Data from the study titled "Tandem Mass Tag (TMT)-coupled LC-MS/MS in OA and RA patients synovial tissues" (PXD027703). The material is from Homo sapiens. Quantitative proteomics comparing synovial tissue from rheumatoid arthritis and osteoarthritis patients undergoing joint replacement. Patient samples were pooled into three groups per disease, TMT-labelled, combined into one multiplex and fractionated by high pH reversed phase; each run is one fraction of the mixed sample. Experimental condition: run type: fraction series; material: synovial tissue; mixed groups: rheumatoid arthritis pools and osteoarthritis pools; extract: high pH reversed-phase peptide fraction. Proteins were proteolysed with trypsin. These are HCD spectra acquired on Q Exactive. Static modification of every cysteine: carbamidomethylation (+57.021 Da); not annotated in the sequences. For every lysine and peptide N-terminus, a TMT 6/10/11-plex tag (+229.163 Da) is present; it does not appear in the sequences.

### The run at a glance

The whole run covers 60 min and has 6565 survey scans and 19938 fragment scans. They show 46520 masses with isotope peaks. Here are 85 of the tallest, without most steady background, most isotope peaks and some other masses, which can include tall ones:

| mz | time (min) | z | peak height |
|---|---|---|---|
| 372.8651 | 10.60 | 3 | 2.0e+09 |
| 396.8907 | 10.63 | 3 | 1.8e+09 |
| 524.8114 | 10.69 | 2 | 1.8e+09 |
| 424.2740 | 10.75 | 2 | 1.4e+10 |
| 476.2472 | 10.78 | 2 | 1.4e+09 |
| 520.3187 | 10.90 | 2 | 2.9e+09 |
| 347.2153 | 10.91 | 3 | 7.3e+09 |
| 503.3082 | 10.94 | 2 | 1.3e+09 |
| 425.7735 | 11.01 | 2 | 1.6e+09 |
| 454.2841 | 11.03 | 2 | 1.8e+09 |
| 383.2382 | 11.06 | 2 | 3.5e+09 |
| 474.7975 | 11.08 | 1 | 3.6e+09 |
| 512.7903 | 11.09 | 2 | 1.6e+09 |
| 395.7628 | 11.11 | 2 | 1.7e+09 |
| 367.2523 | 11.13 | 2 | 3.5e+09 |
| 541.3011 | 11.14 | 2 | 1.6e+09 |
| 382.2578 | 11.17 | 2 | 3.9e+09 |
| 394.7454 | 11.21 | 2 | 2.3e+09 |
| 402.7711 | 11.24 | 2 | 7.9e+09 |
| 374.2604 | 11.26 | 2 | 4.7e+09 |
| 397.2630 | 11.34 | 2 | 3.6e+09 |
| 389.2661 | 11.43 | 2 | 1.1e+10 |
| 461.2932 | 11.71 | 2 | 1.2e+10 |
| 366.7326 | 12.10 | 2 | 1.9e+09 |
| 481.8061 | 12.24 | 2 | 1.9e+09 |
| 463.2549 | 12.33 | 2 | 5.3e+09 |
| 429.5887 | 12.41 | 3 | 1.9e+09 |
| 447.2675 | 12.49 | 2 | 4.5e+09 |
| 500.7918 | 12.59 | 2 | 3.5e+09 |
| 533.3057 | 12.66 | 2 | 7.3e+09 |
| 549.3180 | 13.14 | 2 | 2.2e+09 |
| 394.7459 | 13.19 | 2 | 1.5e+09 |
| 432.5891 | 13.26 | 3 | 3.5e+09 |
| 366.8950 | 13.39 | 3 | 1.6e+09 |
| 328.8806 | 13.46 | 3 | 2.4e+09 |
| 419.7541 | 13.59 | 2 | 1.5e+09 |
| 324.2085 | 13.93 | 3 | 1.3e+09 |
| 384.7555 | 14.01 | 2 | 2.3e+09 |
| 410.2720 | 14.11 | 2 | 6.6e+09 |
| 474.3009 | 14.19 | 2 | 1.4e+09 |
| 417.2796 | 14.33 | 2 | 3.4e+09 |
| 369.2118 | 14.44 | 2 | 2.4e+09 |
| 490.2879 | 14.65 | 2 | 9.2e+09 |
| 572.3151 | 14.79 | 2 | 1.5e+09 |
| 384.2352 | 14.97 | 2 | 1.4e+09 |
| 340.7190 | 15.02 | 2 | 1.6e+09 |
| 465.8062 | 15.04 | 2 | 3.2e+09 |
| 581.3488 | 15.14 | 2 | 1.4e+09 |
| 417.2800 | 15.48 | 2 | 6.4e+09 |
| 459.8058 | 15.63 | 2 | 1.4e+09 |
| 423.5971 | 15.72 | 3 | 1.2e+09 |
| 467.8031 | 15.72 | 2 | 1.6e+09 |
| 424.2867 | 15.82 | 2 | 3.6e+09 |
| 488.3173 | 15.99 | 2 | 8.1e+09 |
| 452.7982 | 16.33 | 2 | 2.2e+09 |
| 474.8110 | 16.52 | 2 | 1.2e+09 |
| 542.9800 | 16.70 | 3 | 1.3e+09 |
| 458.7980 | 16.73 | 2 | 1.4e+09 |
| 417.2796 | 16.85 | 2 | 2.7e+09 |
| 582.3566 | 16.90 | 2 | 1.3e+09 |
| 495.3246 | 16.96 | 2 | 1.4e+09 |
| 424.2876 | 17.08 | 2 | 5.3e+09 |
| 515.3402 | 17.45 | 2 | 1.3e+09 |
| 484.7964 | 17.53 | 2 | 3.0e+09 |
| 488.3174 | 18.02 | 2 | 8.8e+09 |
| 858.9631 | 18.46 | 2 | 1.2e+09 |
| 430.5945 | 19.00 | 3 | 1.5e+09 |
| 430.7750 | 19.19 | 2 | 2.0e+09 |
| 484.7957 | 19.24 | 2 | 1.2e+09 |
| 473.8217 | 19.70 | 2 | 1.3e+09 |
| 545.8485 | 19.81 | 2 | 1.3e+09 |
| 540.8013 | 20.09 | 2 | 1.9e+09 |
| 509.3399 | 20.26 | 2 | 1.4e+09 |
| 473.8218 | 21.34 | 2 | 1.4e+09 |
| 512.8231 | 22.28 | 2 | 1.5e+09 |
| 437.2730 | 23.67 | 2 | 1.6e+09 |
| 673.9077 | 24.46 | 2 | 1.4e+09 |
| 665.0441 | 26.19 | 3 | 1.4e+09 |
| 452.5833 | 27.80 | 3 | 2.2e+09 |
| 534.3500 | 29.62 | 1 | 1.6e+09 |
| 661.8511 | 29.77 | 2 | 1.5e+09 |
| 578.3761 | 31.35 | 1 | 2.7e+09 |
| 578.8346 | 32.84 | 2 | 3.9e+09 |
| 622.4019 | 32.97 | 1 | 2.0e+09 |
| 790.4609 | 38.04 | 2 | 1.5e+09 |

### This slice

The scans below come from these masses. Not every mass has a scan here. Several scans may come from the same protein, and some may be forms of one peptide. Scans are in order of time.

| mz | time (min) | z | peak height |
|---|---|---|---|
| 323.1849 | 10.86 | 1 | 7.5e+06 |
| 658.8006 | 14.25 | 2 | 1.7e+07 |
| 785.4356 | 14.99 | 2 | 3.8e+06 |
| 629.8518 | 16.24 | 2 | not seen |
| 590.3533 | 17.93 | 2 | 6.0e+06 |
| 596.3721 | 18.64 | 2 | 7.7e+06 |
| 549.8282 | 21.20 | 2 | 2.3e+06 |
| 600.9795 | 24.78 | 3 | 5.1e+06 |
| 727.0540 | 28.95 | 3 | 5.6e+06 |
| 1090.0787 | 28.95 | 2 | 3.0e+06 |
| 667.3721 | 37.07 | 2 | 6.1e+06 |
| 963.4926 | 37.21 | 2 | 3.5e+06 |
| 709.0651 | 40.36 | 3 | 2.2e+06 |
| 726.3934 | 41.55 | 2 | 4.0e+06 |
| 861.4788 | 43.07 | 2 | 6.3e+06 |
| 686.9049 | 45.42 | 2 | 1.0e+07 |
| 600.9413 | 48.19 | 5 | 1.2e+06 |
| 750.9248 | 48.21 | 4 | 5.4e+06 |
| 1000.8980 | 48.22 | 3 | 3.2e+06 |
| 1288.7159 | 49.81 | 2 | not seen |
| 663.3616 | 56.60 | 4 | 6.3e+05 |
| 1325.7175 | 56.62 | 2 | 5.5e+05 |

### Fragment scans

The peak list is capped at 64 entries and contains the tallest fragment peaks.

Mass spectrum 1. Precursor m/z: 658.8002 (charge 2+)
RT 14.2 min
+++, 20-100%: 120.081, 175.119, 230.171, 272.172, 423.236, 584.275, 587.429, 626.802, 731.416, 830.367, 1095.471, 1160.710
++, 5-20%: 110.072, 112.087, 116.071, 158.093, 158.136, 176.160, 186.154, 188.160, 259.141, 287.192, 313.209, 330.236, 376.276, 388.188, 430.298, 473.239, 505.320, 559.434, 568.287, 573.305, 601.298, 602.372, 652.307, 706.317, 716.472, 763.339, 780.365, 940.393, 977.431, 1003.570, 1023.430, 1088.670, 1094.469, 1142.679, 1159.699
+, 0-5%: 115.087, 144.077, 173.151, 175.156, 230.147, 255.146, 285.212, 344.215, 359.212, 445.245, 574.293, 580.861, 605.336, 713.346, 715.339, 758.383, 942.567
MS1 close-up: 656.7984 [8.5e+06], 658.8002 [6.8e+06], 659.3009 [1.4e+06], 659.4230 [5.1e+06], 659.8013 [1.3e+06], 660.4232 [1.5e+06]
Assignment: M[Oxidation]CQGGDFTR
Posterior probability: 0.99
Annotation: imm R-NH3 = 112.087; imm F = 120.081; y1-NH3 = 158.093; y1 = 175.119; tag ion = 230.171; y2-NH3 = 259.141; y3 = 423.236; b2-CH4SO = 473.239; b3-CH4SO = 601.298; precursor-CH4SO 2+ = 626.802; y6 = 652.307; b5-CH4SO = 715.339; y7-NH3 = 763.339; y7 = 780.365; b6-CH4SO = 830.367; y8 = 940.393; b7-CH4SO = 977.431; b7-H2O = 1023.430

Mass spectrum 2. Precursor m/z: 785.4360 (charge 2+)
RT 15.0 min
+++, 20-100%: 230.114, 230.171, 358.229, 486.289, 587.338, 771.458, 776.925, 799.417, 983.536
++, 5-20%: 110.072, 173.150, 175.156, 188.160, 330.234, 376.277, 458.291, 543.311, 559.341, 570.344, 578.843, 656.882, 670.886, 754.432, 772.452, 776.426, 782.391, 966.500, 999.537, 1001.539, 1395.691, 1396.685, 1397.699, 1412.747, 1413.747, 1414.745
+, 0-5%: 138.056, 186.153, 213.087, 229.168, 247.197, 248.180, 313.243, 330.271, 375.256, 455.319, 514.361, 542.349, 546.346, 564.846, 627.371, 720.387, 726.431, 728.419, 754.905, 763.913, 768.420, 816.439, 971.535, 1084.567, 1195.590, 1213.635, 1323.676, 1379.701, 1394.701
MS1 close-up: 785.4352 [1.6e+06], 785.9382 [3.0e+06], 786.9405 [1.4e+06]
Assignment: QQTPDKPSPN
Posterior probability: 0.99
Annotation: y2-NH3 = 213.087; y2 = 230.114; tag ion = 230.171; a1 = 330.234; b1 = 358.229; KP internal = 455.319; a2 = 458.291; b2 = 486.289; KPS internal = 542.349; a3 = 559.341; PDK internal = 570.344; b6 2+ = 578.843; b3 = 587.338; b7 2+ = 627.371; b8 2+ = 670.886; y5-NH3 = 754.432; y5 = 771.458; precursor-H2O 2+ = 776.426; precursor-NH3 2+ = 776.925; b5-NH3 = 782.391; b5 = 799.417; y7 = 983.536

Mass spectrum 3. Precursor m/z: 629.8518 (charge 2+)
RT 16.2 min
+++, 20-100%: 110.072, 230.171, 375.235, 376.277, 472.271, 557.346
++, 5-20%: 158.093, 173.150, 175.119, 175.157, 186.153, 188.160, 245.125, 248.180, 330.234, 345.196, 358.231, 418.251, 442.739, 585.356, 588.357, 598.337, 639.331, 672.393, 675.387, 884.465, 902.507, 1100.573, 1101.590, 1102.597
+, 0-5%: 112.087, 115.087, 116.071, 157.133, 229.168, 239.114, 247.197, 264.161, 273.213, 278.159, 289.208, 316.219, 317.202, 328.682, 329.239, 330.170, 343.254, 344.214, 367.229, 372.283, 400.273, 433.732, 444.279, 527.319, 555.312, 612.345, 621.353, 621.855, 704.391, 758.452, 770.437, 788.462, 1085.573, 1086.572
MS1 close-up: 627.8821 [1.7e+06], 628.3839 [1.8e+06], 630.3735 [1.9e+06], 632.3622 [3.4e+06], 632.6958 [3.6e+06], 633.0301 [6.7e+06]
Assignment: STHTLDLSR
Posterior probability: 0.99
Annotation: imm H = 110.072; imm R-NH3 = 112.087; y1-NH3 = 158.093; y1 = 175.119; tag ion = 230.171; y2-NH3 = 245.125; a1 = 289.208; b1 = 317.202; b4 2+ = 328.682; y3 = 375.235; b2 = 418.251; b6-H2O 2+ = 433.732; b6 2+ = 442.739; a3 = 527.319; b3 = 555.312; y6 = 704.391; b6 = 884.465

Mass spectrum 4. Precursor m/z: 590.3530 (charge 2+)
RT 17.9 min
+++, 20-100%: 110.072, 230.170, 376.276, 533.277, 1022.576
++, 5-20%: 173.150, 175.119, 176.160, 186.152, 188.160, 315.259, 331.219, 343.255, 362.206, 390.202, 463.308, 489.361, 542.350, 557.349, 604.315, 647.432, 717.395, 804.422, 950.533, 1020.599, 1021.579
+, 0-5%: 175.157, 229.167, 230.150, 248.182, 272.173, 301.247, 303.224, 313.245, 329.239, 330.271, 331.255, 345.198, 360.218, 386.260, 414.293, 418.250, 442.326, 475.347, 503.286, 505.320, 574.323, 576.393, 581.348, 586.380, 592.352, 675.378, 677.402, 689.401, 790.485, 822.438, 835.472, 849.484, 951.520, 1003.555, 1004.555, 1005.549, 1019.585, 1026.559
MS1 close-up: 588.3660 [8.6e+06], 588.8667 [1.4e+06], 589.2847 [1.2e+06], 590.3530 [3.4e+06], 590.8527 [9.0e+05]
Assignment: TSDALSK
Posterior probability: 0.99
Annotation: tag ion = 230.170; a1 = 303.224; b1 = 331.219; y1 = 376.276; b2 = 418.250; y2 = 463.308; b3 = 533.277; y3 = 576.393; precursor-H2O 2+ = 581.348; b4 = 604.315; y4 = 647.432; a5 = 689.401; b5 = 717.395; b6 = 804.422; y6 = 849.484

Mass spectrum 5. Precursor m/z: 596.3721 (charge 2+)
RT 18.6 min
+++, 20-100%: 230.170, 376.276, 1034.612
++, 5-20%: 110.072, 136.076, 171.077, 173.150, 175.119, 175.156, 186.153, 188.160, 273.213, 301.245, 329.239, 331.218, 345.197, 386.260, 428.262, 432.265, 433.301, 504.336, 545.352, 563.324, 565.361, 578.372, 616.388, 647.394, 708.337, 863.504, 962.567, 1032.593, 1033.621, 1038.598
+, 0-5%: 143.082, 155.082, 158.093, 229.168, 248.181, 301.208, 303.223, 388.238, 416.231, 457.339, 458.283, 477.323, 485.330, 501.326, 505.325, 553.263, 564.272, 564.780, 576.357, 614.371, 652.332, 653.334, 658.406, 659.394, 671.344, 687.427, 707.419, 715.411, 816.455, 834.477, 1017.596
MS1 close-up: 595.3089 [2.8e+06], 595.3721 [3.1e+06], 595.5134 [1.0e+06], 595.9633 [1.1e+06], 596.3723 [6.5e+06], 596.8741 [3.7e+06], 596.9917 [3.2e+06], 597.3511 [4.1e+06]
Assignment: TTIAAEK
Posterior probability: 0.90
Annotation: tag ion = 230.170; a1 = 303.223; b1 = 331.218; y1 = 376.276; b2 = 432.265; y2 = 505.325; b3 = 545.352; y3 = 576.357; b4 = 616.388; y4 = 647.394; b5 = 687.427
Probable co-eluting peptide: VGVETTK, charge 2, m/z 596.37; its peaks: b2 = 386.260; y2 = 477.323; b3 = 485.330; y3 = 578.372; b4 = 614.371; y4 = 707.419; y6 = 863.504

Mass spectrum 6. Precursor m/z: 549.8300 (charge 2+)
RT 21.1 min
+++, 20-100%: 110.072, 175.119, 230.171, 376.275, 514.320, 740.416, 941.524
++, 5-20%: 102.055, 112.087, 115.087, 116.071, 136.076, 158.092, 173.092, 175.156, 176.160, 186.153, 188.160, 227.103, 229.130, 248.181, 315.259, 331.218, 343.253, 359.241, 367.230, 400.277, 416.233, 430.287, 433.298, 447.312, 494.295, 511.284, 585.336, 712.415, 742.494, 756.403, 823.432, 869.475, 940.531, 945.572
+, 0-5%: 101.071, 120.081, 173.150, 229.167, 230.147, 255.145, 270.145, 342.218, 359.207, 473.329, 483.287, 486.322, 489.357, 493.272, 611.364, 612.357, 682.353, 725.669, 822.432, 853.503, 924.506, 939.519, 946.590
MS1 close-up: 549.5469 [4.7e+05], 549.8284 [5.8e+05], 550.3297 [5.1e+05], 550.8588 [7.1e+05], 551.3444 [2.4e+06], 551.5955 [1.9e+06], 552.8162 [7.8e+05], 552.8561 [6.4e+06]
Assignment: LGNPEIAR
Posterior probability: 0.99
Annotation: imm E = 102.055; imm R-NH3 = 112.087; y1-NH3 = 158.092; y1 = 175.119; y2-NH3 = 229.130; tag ion = 230.171; a1 = 315.259; y3-NH3 = 342.218; b1 = 343.253; y3 = 359.241; b2 = 400.277; a3 = 486.322; b3 = 514.320; y5 = 585.336; y6-NH3 = 682.353; b5 = 740.416; y7 = 756.403; b6 = 853.503

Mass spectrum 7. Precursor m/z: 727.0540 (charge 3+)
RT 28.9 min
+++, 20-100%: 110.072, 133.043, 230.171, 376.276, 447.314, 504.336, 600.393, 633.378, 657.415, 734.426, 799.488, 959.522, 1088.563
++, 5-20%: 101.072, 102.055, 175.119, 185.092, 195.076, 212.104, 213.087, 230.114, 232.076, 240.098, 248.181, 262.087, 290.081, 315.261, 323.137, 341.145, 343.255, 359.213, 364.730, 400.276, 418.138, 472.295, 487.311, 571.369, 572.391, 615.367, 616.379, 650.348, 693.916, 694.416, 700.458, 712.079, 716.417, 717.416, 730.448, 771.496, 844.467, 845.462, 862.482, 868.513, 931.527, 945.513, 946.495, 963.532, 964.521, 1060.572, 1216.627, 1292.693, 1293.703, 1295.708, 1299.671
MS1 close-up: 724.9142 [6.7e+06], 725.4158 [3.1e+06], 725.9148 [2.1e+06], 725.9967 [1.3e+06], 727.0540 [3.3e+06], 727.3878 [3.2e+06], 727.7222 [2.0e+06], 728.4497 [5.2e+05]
Assignment: LGSLGAACEQTQTEGAK
Posterior probability: 0.99
Annotation: imm Q = 101.072; imm E = 102.055; imm C(cam) = 133.043; QT-H2O internal = 212.104; QT internal = 230.114; tag ion = 230.171; AC internal = 232.076; CE-CO internal = 262.087; CE internal = 290.081; a1 = 315.261; b1 = 343.255; y1 = 376.276; b2 = 400.276; CEQ internal = 418.138; y2 = 447.314; b3 = 487.311; y3 = 504.336; b4 = 600.393; y4-H2O = 615.367; y4 = 633.378; b5 = 657.415; y5-H2O = 716.417; y5 = 734.426; a7 = 771.496; b7 = 799.488; y6-H2O = 844.467; y6-NH3 = 845.462; y6 = 862.482; a8 = 931.527; y7-H2O = 945.513; b8 = 959.522; y7 = 963.532; a9 = 1060.572; b9 = 1088.563; b10 = 1216.627

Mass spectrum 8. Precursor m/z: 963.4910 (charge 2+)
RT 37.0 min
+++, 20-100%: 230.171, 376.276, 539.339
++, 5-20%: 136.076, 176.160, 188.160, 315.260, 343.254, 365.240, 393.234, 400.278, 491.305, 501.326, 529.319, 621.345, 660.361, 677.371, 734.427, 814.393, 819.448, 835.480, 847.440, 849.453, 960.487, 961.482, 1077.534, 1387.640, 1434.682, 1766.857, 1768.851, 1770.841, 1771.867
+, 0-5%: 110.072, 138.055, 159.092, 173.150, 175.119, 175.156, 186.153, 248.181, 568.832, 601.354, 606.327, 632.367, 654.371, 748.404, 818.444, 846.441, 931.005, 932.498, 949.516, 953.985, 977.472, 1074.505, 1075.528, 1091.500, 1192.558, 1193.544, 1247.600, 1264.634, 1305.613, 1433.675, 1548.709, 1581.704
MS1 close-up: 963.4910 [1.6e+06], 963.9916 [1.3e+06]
Assignment: YVELTNYCDYK
Posterior probability: 0.99
Annotation: imm Y = 136.076; tag ion = 230.171; a1 = 365.240; y1 = 376.276; b1 = 393.234; y2 = 539.339; b3 = 621.345; y3 = 654.371; b4 = 734.427; y4 = 814.393; b5 = 835.480; b6-NH3 = 932.498; b6 = 949.516; y5 = 977.472; y6 = 1091.500; y7 = 1192.558; y8 = 1305.613; b9 = 1387.640; y9 = 1434.682

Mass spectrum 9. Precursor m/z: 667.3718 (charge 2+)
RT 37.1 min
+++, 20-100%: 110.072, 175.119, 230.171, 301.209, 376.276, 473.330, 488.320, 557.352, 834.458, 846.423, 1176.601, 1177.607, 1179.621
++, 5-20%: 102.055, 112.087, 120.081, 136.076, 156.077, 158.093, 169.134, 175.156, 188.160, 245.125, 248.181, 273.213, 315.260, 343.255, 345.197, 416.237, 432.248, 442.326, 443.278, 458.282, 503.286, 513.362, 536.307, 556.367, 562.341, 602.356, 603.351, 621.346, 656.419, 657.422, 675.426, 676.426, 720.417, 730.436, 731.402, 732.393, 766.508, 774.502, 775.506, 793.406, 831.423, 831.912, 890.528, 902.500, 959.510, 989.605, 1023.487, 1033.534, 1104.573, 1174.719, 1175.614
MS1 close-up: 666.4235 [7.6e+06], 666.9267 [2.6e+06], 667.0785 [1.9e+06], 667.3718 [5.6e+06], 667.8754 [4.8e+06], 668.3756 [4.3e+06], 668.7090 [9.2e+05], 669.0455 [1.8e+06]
Assignment: AMAVEDIISR
Posterior probability: 0.99
Annotation: imm E = 102.055; imm R-NH3 = 112.087; y1-NH3 = 158.093; y1 = 175.119; tag ion = 230.171; y2-NH3 = 245.125; a1 = 273.213; b1 = 301.209; y7 2+ = 416.237; b2 = 432.248; y4 = 488.320; b3 = 503.286; b4 = 602.356; y5 = 603.351; b5 = 731.402; y6 = 732.393; b6 = 846.423; y8 = 902.500; b7 = 959.510; y9 = 1033.534
Probable co-eluting peptide: IVDVIGEK, charge 2, m/z 665.92; its peaks: y1 = 376.276; b2 = 442.326; b3 = 557.352; y3 = 562.341; b4 = 656.419; y4 = 675.426

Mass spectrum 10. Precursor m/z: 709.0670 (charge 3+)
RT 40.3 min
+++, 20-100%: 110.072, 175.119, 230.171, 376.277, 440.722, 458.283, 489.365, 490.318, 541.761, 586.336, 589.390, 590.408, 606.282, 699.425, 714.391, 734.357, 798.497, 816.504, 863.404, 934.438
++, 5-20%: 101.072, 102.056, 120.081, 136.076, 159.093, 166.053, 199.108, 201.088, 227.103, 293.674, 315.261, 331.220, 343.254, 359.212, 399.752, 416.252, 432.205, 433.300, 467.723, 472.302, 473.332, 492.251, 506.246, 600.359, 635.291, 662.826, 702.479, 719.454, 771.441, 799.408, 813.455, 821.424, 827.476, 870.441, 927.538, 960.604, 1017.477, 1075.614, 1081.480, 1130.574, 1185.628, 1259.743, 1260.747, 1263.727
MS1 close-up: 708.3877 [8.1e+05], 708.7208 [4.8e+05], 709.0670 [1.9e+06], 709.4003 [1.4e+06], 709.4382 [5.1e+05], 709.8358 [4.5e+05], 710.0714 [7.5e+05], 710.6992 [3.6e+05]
Assignment: TPHAEDMAELVIVGGK
Posterior probability: 0.99
Annotation: imm E = 102.056; imm H = 110.072; tag ion = 230.171; b1 = 331.220; y1 = 376.277; y2 = 433.300; b6 2+ = 440.722; y3 = 490.318; b7 2+ = 506.246; b8 2+ = 541.761; y4 = 589.390; b9 2+ = 606.282; b10 2+ = 662.826; y5 = 702.479

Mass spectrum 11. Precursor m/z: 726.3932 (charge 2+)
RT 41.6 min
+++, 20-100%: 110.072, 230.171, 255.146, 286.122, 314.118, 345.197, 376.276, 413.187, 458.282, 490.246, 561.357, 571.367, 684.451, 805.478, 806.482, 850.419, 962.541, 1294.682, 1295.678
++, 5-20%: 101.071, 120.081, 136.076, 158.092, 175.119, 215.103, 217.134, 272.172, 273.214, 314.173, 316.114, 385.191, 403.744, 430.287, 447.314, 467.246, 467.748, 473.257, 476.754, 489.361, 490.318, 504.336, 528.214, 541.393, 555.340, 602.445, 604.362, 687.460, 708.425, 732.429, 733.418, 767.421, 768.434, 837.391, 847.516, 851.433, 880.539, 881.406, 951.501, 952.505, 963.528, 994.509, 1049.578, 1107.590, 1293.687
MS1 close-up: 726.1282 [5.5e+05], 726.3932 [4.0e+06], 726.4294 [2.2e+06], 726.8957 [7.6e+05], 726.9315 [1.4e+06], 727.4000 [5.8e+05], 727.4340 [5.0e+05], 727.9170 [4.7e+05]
Assignment: DLLIYDSMPR
Posterior probability: 0.99
Annotation: imm Y = 136.076; y1-NH3 = 158.092; y1 = 175.119; tag ion = 230.171; y2-NH3 = 255.146; y2 = 272.172; b1 = 345.197; a2 = 430.287; b2 = 458.282; y4 = 490.246; b3 = 571.367; b4 = 684.451; b5 = 847.516; b6 = 962.541; y8 = 994.509; b7 = 1049.578; y9 = 1107.590

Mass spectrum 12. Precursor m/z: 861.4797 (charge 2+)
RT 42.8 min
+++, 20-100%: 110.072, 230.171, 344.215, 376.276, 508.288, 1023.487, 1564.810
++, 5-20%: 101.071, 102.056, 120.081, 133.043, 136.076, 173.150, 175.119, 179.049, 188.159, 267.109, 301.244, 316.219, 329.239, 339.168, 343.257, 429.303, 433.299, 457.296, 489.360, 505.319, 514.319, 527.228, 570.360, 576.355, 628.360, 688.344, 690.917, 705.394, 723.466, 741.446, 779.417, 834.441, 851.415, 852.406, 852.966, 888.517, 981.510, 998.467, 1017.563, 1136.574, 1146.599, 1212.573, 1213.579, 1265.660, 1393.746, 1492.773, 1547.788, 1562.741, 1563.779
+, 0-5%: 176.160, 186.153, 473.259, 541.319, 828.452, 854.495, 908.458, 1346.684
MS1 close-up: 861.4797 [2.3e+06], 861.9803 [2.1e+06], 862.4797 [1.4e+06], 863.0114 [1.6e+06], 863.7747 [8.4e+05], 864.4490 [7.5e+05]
Assignment: NIGNLFEEAEK
Posterior probability: 0.99
Annotation: imm E = 102.056; imm F = 120.081; tag ion = 230.171; a1 = 316.219; b1 = 344.215; y1 = 376.276; a2 = 429.303; b2 = 457.296; y2 = 505.319; b3 = 514.319; y3 = 576.355; b4 = 628.360; y4 = 705.394; b5 = 741.446; y5 = 834.441; precursor-NH3 2+ = 852.966; b6 = 888.517; y6 = 981.510; b7 = 1017.563; b8 = 1146.599; y9 = 1265.660; b10 = 1346.684

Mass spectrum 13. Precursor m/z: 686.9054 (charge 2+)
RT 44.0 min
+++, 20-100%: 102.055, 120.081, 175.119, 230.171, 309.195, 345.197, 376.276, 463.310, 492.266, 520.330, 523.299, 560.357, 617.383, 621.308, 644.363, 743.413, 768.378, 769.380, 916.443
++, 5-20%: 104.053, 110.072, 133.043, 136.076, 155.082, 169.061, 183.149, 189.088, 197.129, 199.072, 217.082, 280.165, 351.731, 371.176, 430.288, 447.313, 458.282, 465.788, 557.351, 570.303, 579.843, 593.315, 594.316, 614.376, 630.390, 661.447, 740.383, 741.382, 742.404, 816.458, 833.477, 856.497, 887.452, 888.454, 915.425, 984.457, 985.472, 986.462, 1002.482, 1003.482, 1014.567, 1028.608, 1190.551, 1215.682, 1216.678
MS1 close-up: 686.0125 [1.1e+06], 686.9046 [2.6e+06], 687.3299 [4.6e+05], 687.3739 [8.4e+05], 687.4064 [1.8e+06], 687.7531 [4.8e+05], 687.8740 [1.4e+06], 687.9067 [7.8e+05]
Assignment: DLVGELGTALR
Posterior probability: 0.90
Annotation: imm E = 102.055; y1 = 175.119; tag ion = 230.171; b1 = 345.197; a2 = 430.288; b2 = 458.282; b3 = 557.351; b4 = 614.376; y6 = 630.390; y7-NH3 = 742.404; b5 = 743.413; y8 = 816.458; b6 = 856.497; b8 = 1014.567; y10 = 1028.608

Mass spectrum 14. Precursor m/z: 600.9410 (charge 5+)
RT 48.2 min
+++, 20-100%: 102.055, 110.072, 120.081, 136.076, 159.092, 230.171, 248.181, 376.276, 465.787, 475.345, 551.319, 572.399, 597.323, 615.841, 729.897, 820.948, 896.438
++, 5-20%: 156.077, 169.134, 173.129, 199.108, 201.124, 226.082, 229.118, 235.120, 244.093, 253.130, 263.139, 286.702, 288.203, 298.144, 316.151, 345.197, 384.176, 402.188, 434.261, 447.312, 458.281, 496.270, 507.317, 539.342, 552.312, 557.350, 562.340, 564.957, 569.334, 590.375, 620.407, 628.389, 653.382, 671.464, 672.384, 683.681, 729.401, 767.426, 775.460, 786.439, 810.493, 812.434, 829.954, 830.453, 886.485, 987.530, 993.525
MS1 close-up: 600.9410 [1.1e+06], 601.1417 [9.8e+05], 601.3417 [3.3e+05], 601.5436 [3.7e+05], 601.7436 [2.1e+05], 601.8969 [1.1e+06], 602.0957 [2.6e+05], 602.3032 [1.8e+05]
Assignment: DKLDGNELDLSLSDLNEVPVK
Posterior probability: 0.99
Annotation: imm E = 102.055; LS-CO internal = 173.129; LS internal = 201.124; NE-H2O internal = 226.082; LD internal = 229.118; tag ion = 230.171; NE internal = 244.093; y3 2+ = 286.702; DLS internal = 316.151; b1 = 345.197; y1 = 376.276; b4 2+ = 465.787; y2 = 475.345; b6 2+ = 551.319; y3 = 572.399; b7 2+ = 615.841; y4 = 671.464; b8 2+ = 672.384; b9 2+ = 729.897; b10 2+ = 786.439; b11-H2O 2+ = 820.948; b11 2+ = 829.954; b11 2+ isotope = 830.453; b14 2+ = 987.530

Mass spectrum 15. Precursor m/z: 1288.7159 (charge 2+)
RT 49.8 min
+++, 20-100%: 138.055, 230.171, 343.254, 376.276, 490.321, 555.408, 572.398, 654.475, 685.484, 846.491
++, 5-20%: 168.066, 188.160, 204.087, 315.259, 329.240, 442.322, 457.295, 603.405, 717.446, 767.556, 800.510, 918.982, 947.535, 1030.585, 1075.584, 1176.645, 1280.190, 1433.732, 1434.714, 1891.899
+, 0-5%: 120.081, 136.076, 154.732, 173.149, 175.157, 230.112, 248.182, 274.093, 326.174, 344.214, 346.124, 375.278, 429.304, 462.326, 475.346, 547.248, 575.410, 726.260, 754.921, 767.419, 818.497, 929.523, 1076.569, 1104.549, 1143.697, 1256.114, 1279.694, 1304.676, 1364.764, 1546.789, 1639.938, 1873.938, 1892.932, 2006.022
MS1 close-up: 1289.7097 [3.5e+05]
Assignment: LFLNETQTQEITEDIPVK
Posterior probability: 0.99
Annotation: imm F = 120.081; TQ internal = 230.112; tag ion = 230.171; a1 = 315.259; b1 = 343.254; TED internal = 346.124; y1 = 376.276; a2 = 462.326; y2 = 475.346; b2 = 490.321; y3 = 572.398; a3 = 575.410; b3 = 603.405; y4 = 685.484; b4 = 717.446; y5 = 800.510; a5 = 818.497; b5 = 846.491; b6-H2O = 929.523; b6 = 947.535; y7 = 1030.585; b7 = 1075.584; y8 = 1143.697; b8 = 1176.645; precursor-H2O 2+ = 1279.694; precursor-NH3 2+ = 1280.190; b10 = 1433.732; b14-H2O = 1873.938

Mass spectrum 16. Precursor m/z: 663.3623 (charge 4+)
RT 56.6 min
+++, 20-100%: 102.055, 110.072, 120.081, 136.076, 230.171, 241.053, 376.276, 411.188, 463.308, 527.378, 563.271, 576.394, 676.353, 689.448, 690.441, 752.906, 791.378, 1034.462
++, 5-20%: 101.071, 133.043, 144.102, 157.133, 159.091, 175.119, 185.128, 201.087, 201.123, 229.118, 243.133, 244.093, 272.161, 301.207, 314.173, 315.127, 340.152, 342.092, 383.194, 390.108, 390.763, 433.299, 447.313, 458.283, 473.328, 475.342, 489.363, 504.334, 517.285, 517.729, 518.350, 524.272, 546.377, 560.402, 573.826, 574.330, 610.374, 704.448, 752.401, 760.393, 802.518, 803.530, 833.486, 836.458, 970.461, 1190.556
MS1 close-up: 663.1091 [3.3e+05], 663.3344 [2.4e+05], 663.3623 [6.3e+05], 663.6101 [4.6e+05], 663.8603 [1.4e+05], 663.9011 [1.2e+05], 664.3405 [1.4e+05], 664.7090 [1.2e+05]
Assignment: AM[Oxidation]DLDQDVLSALAEVEQLSK isolated at M+1
Posterior probability: 0.99
Annotation: imm Q = 101.071; imm E = 102.055; tag ion = 230.171; LSA internal = 272.161; b1 = 301.207; LAE internal = 314.173; y1 = 376.276; y2 = 463.308; b3 = 563.271; y3 = 576.394; b4 = 676.353; y4 = 704.448; b5 = 791.378; y5 = 833.486; b7-CH4SO = 970.461; b7 = 1034.462

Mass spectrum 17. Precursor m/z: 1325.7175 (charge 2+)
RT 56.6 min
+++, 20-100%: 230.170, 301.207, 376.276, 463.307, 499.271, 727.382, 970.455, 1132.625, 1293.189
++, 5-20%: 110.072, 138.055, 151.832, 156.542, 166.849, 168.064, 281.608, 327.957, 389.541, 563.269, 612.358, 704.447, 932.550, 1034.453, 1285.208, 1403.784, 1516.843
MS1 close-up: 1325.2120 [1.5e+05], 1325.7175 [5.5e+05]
Assignment: AM[Oxidation]DLDQDVLSALAEVEQLSK isolated at M+1
Posterior probability: 0.90
Annotation: tag ion = 230.170; b1 = 301.207; y1 = 376.276; y2 = 463.307; b3-CH4SO = 499.271; b3 = 563.269; y4 = 704.447; b5-CH4SO = 727.382; y6 = 932.550; b7 = 1034.453; y8 = 1132.625; y11 = 1403.784

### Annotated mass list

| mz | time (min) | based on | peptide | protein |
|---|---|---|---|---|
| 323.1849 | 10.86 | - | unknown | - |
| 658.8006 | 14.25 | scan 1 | M[Oxidation]CQGGDFTR | PPIA (or a close relative) |
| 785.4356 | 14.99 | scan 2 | QQTPDKPSPN | CDH13 |
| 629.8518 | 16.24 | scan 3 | STHTLDLSR | LGALS3BP |
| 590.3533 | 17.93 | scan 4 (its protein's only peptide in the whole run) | TSDALSK | BCAP29 (rests on one peptide) |
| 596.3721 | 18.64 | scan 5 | TTIAAEK | STOM |
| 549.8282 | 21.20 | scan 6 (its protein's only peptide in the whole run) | LGNPEIAR | CDKN2C (rests on one peptide) |
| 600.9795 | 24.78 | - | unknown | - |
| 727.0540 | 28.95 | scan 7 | LGSLGAACEQTQTEGAK | C8A |
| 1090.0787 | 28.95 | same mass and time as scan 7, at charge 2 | LGSLGAACEQTQTEGAK | C8A |
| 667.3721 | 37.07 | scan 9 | AMAVEDIISR | C8A |
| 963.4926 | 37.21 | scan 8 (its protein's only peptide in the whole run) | YVELTNYCDYK | MEDAG (rests on one peptide) |
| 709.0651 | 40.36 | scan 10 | TPHAEDMAELVIVGGK | CDH13 |
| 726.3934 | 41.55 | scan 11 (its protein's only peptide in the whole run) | DLLIYDSMPR | SNTB1 (rests on one peptide) |
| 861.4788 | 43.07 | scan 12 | NIGNLFEEAEK | LAMB1 |
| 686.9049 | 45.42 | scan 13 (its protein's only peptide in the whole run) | DLVGELGTALR | FUCA1 (rests on one peptide) |
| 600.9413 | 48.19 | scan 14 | DKLDGNELDLSLSDLNEVPVK | LRRC59 |
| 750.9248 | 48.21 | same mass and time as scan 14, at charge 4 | DKLDGNELDLSLSDLNEVPVK | LRRC59 |
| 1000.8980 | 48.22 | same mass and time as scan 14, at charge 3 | DKLDGNELDLSLSDLNEVPVK | LRRC59 |
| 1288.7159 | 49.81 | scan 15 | LFLNETQTQEITEDIPVK | IARS1 |
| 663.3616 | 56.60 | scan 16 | AM[Oxidation]DLDQDVLSALAEVEQLSK isolated at M+1 | LAMB1 |
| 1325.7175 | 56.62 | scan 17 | AM[Oxidation]DLDQDVLSALAEVEQLSK isolated at M+1 | LAMB1 |

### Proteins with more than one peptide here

- Scans 2 and 10: 2 peptides of Cadherin-13 (CDH13, P55290). These scans cover residues 100-115 and 288-297 of its 713 residues.
- Scans 7 and 9: 2 peptides of Complement component C8 alpha chain (C8A, P07357). These scans cover residues 413-422 and 521-537 of its 584 residues.
- Scans 12, 16 and 17: 2 peptides of Laminin subunit beta-1 (LAMB1, P07942). These scans cover residues 1245-1255 and 1444-1463 of its 1786 residues.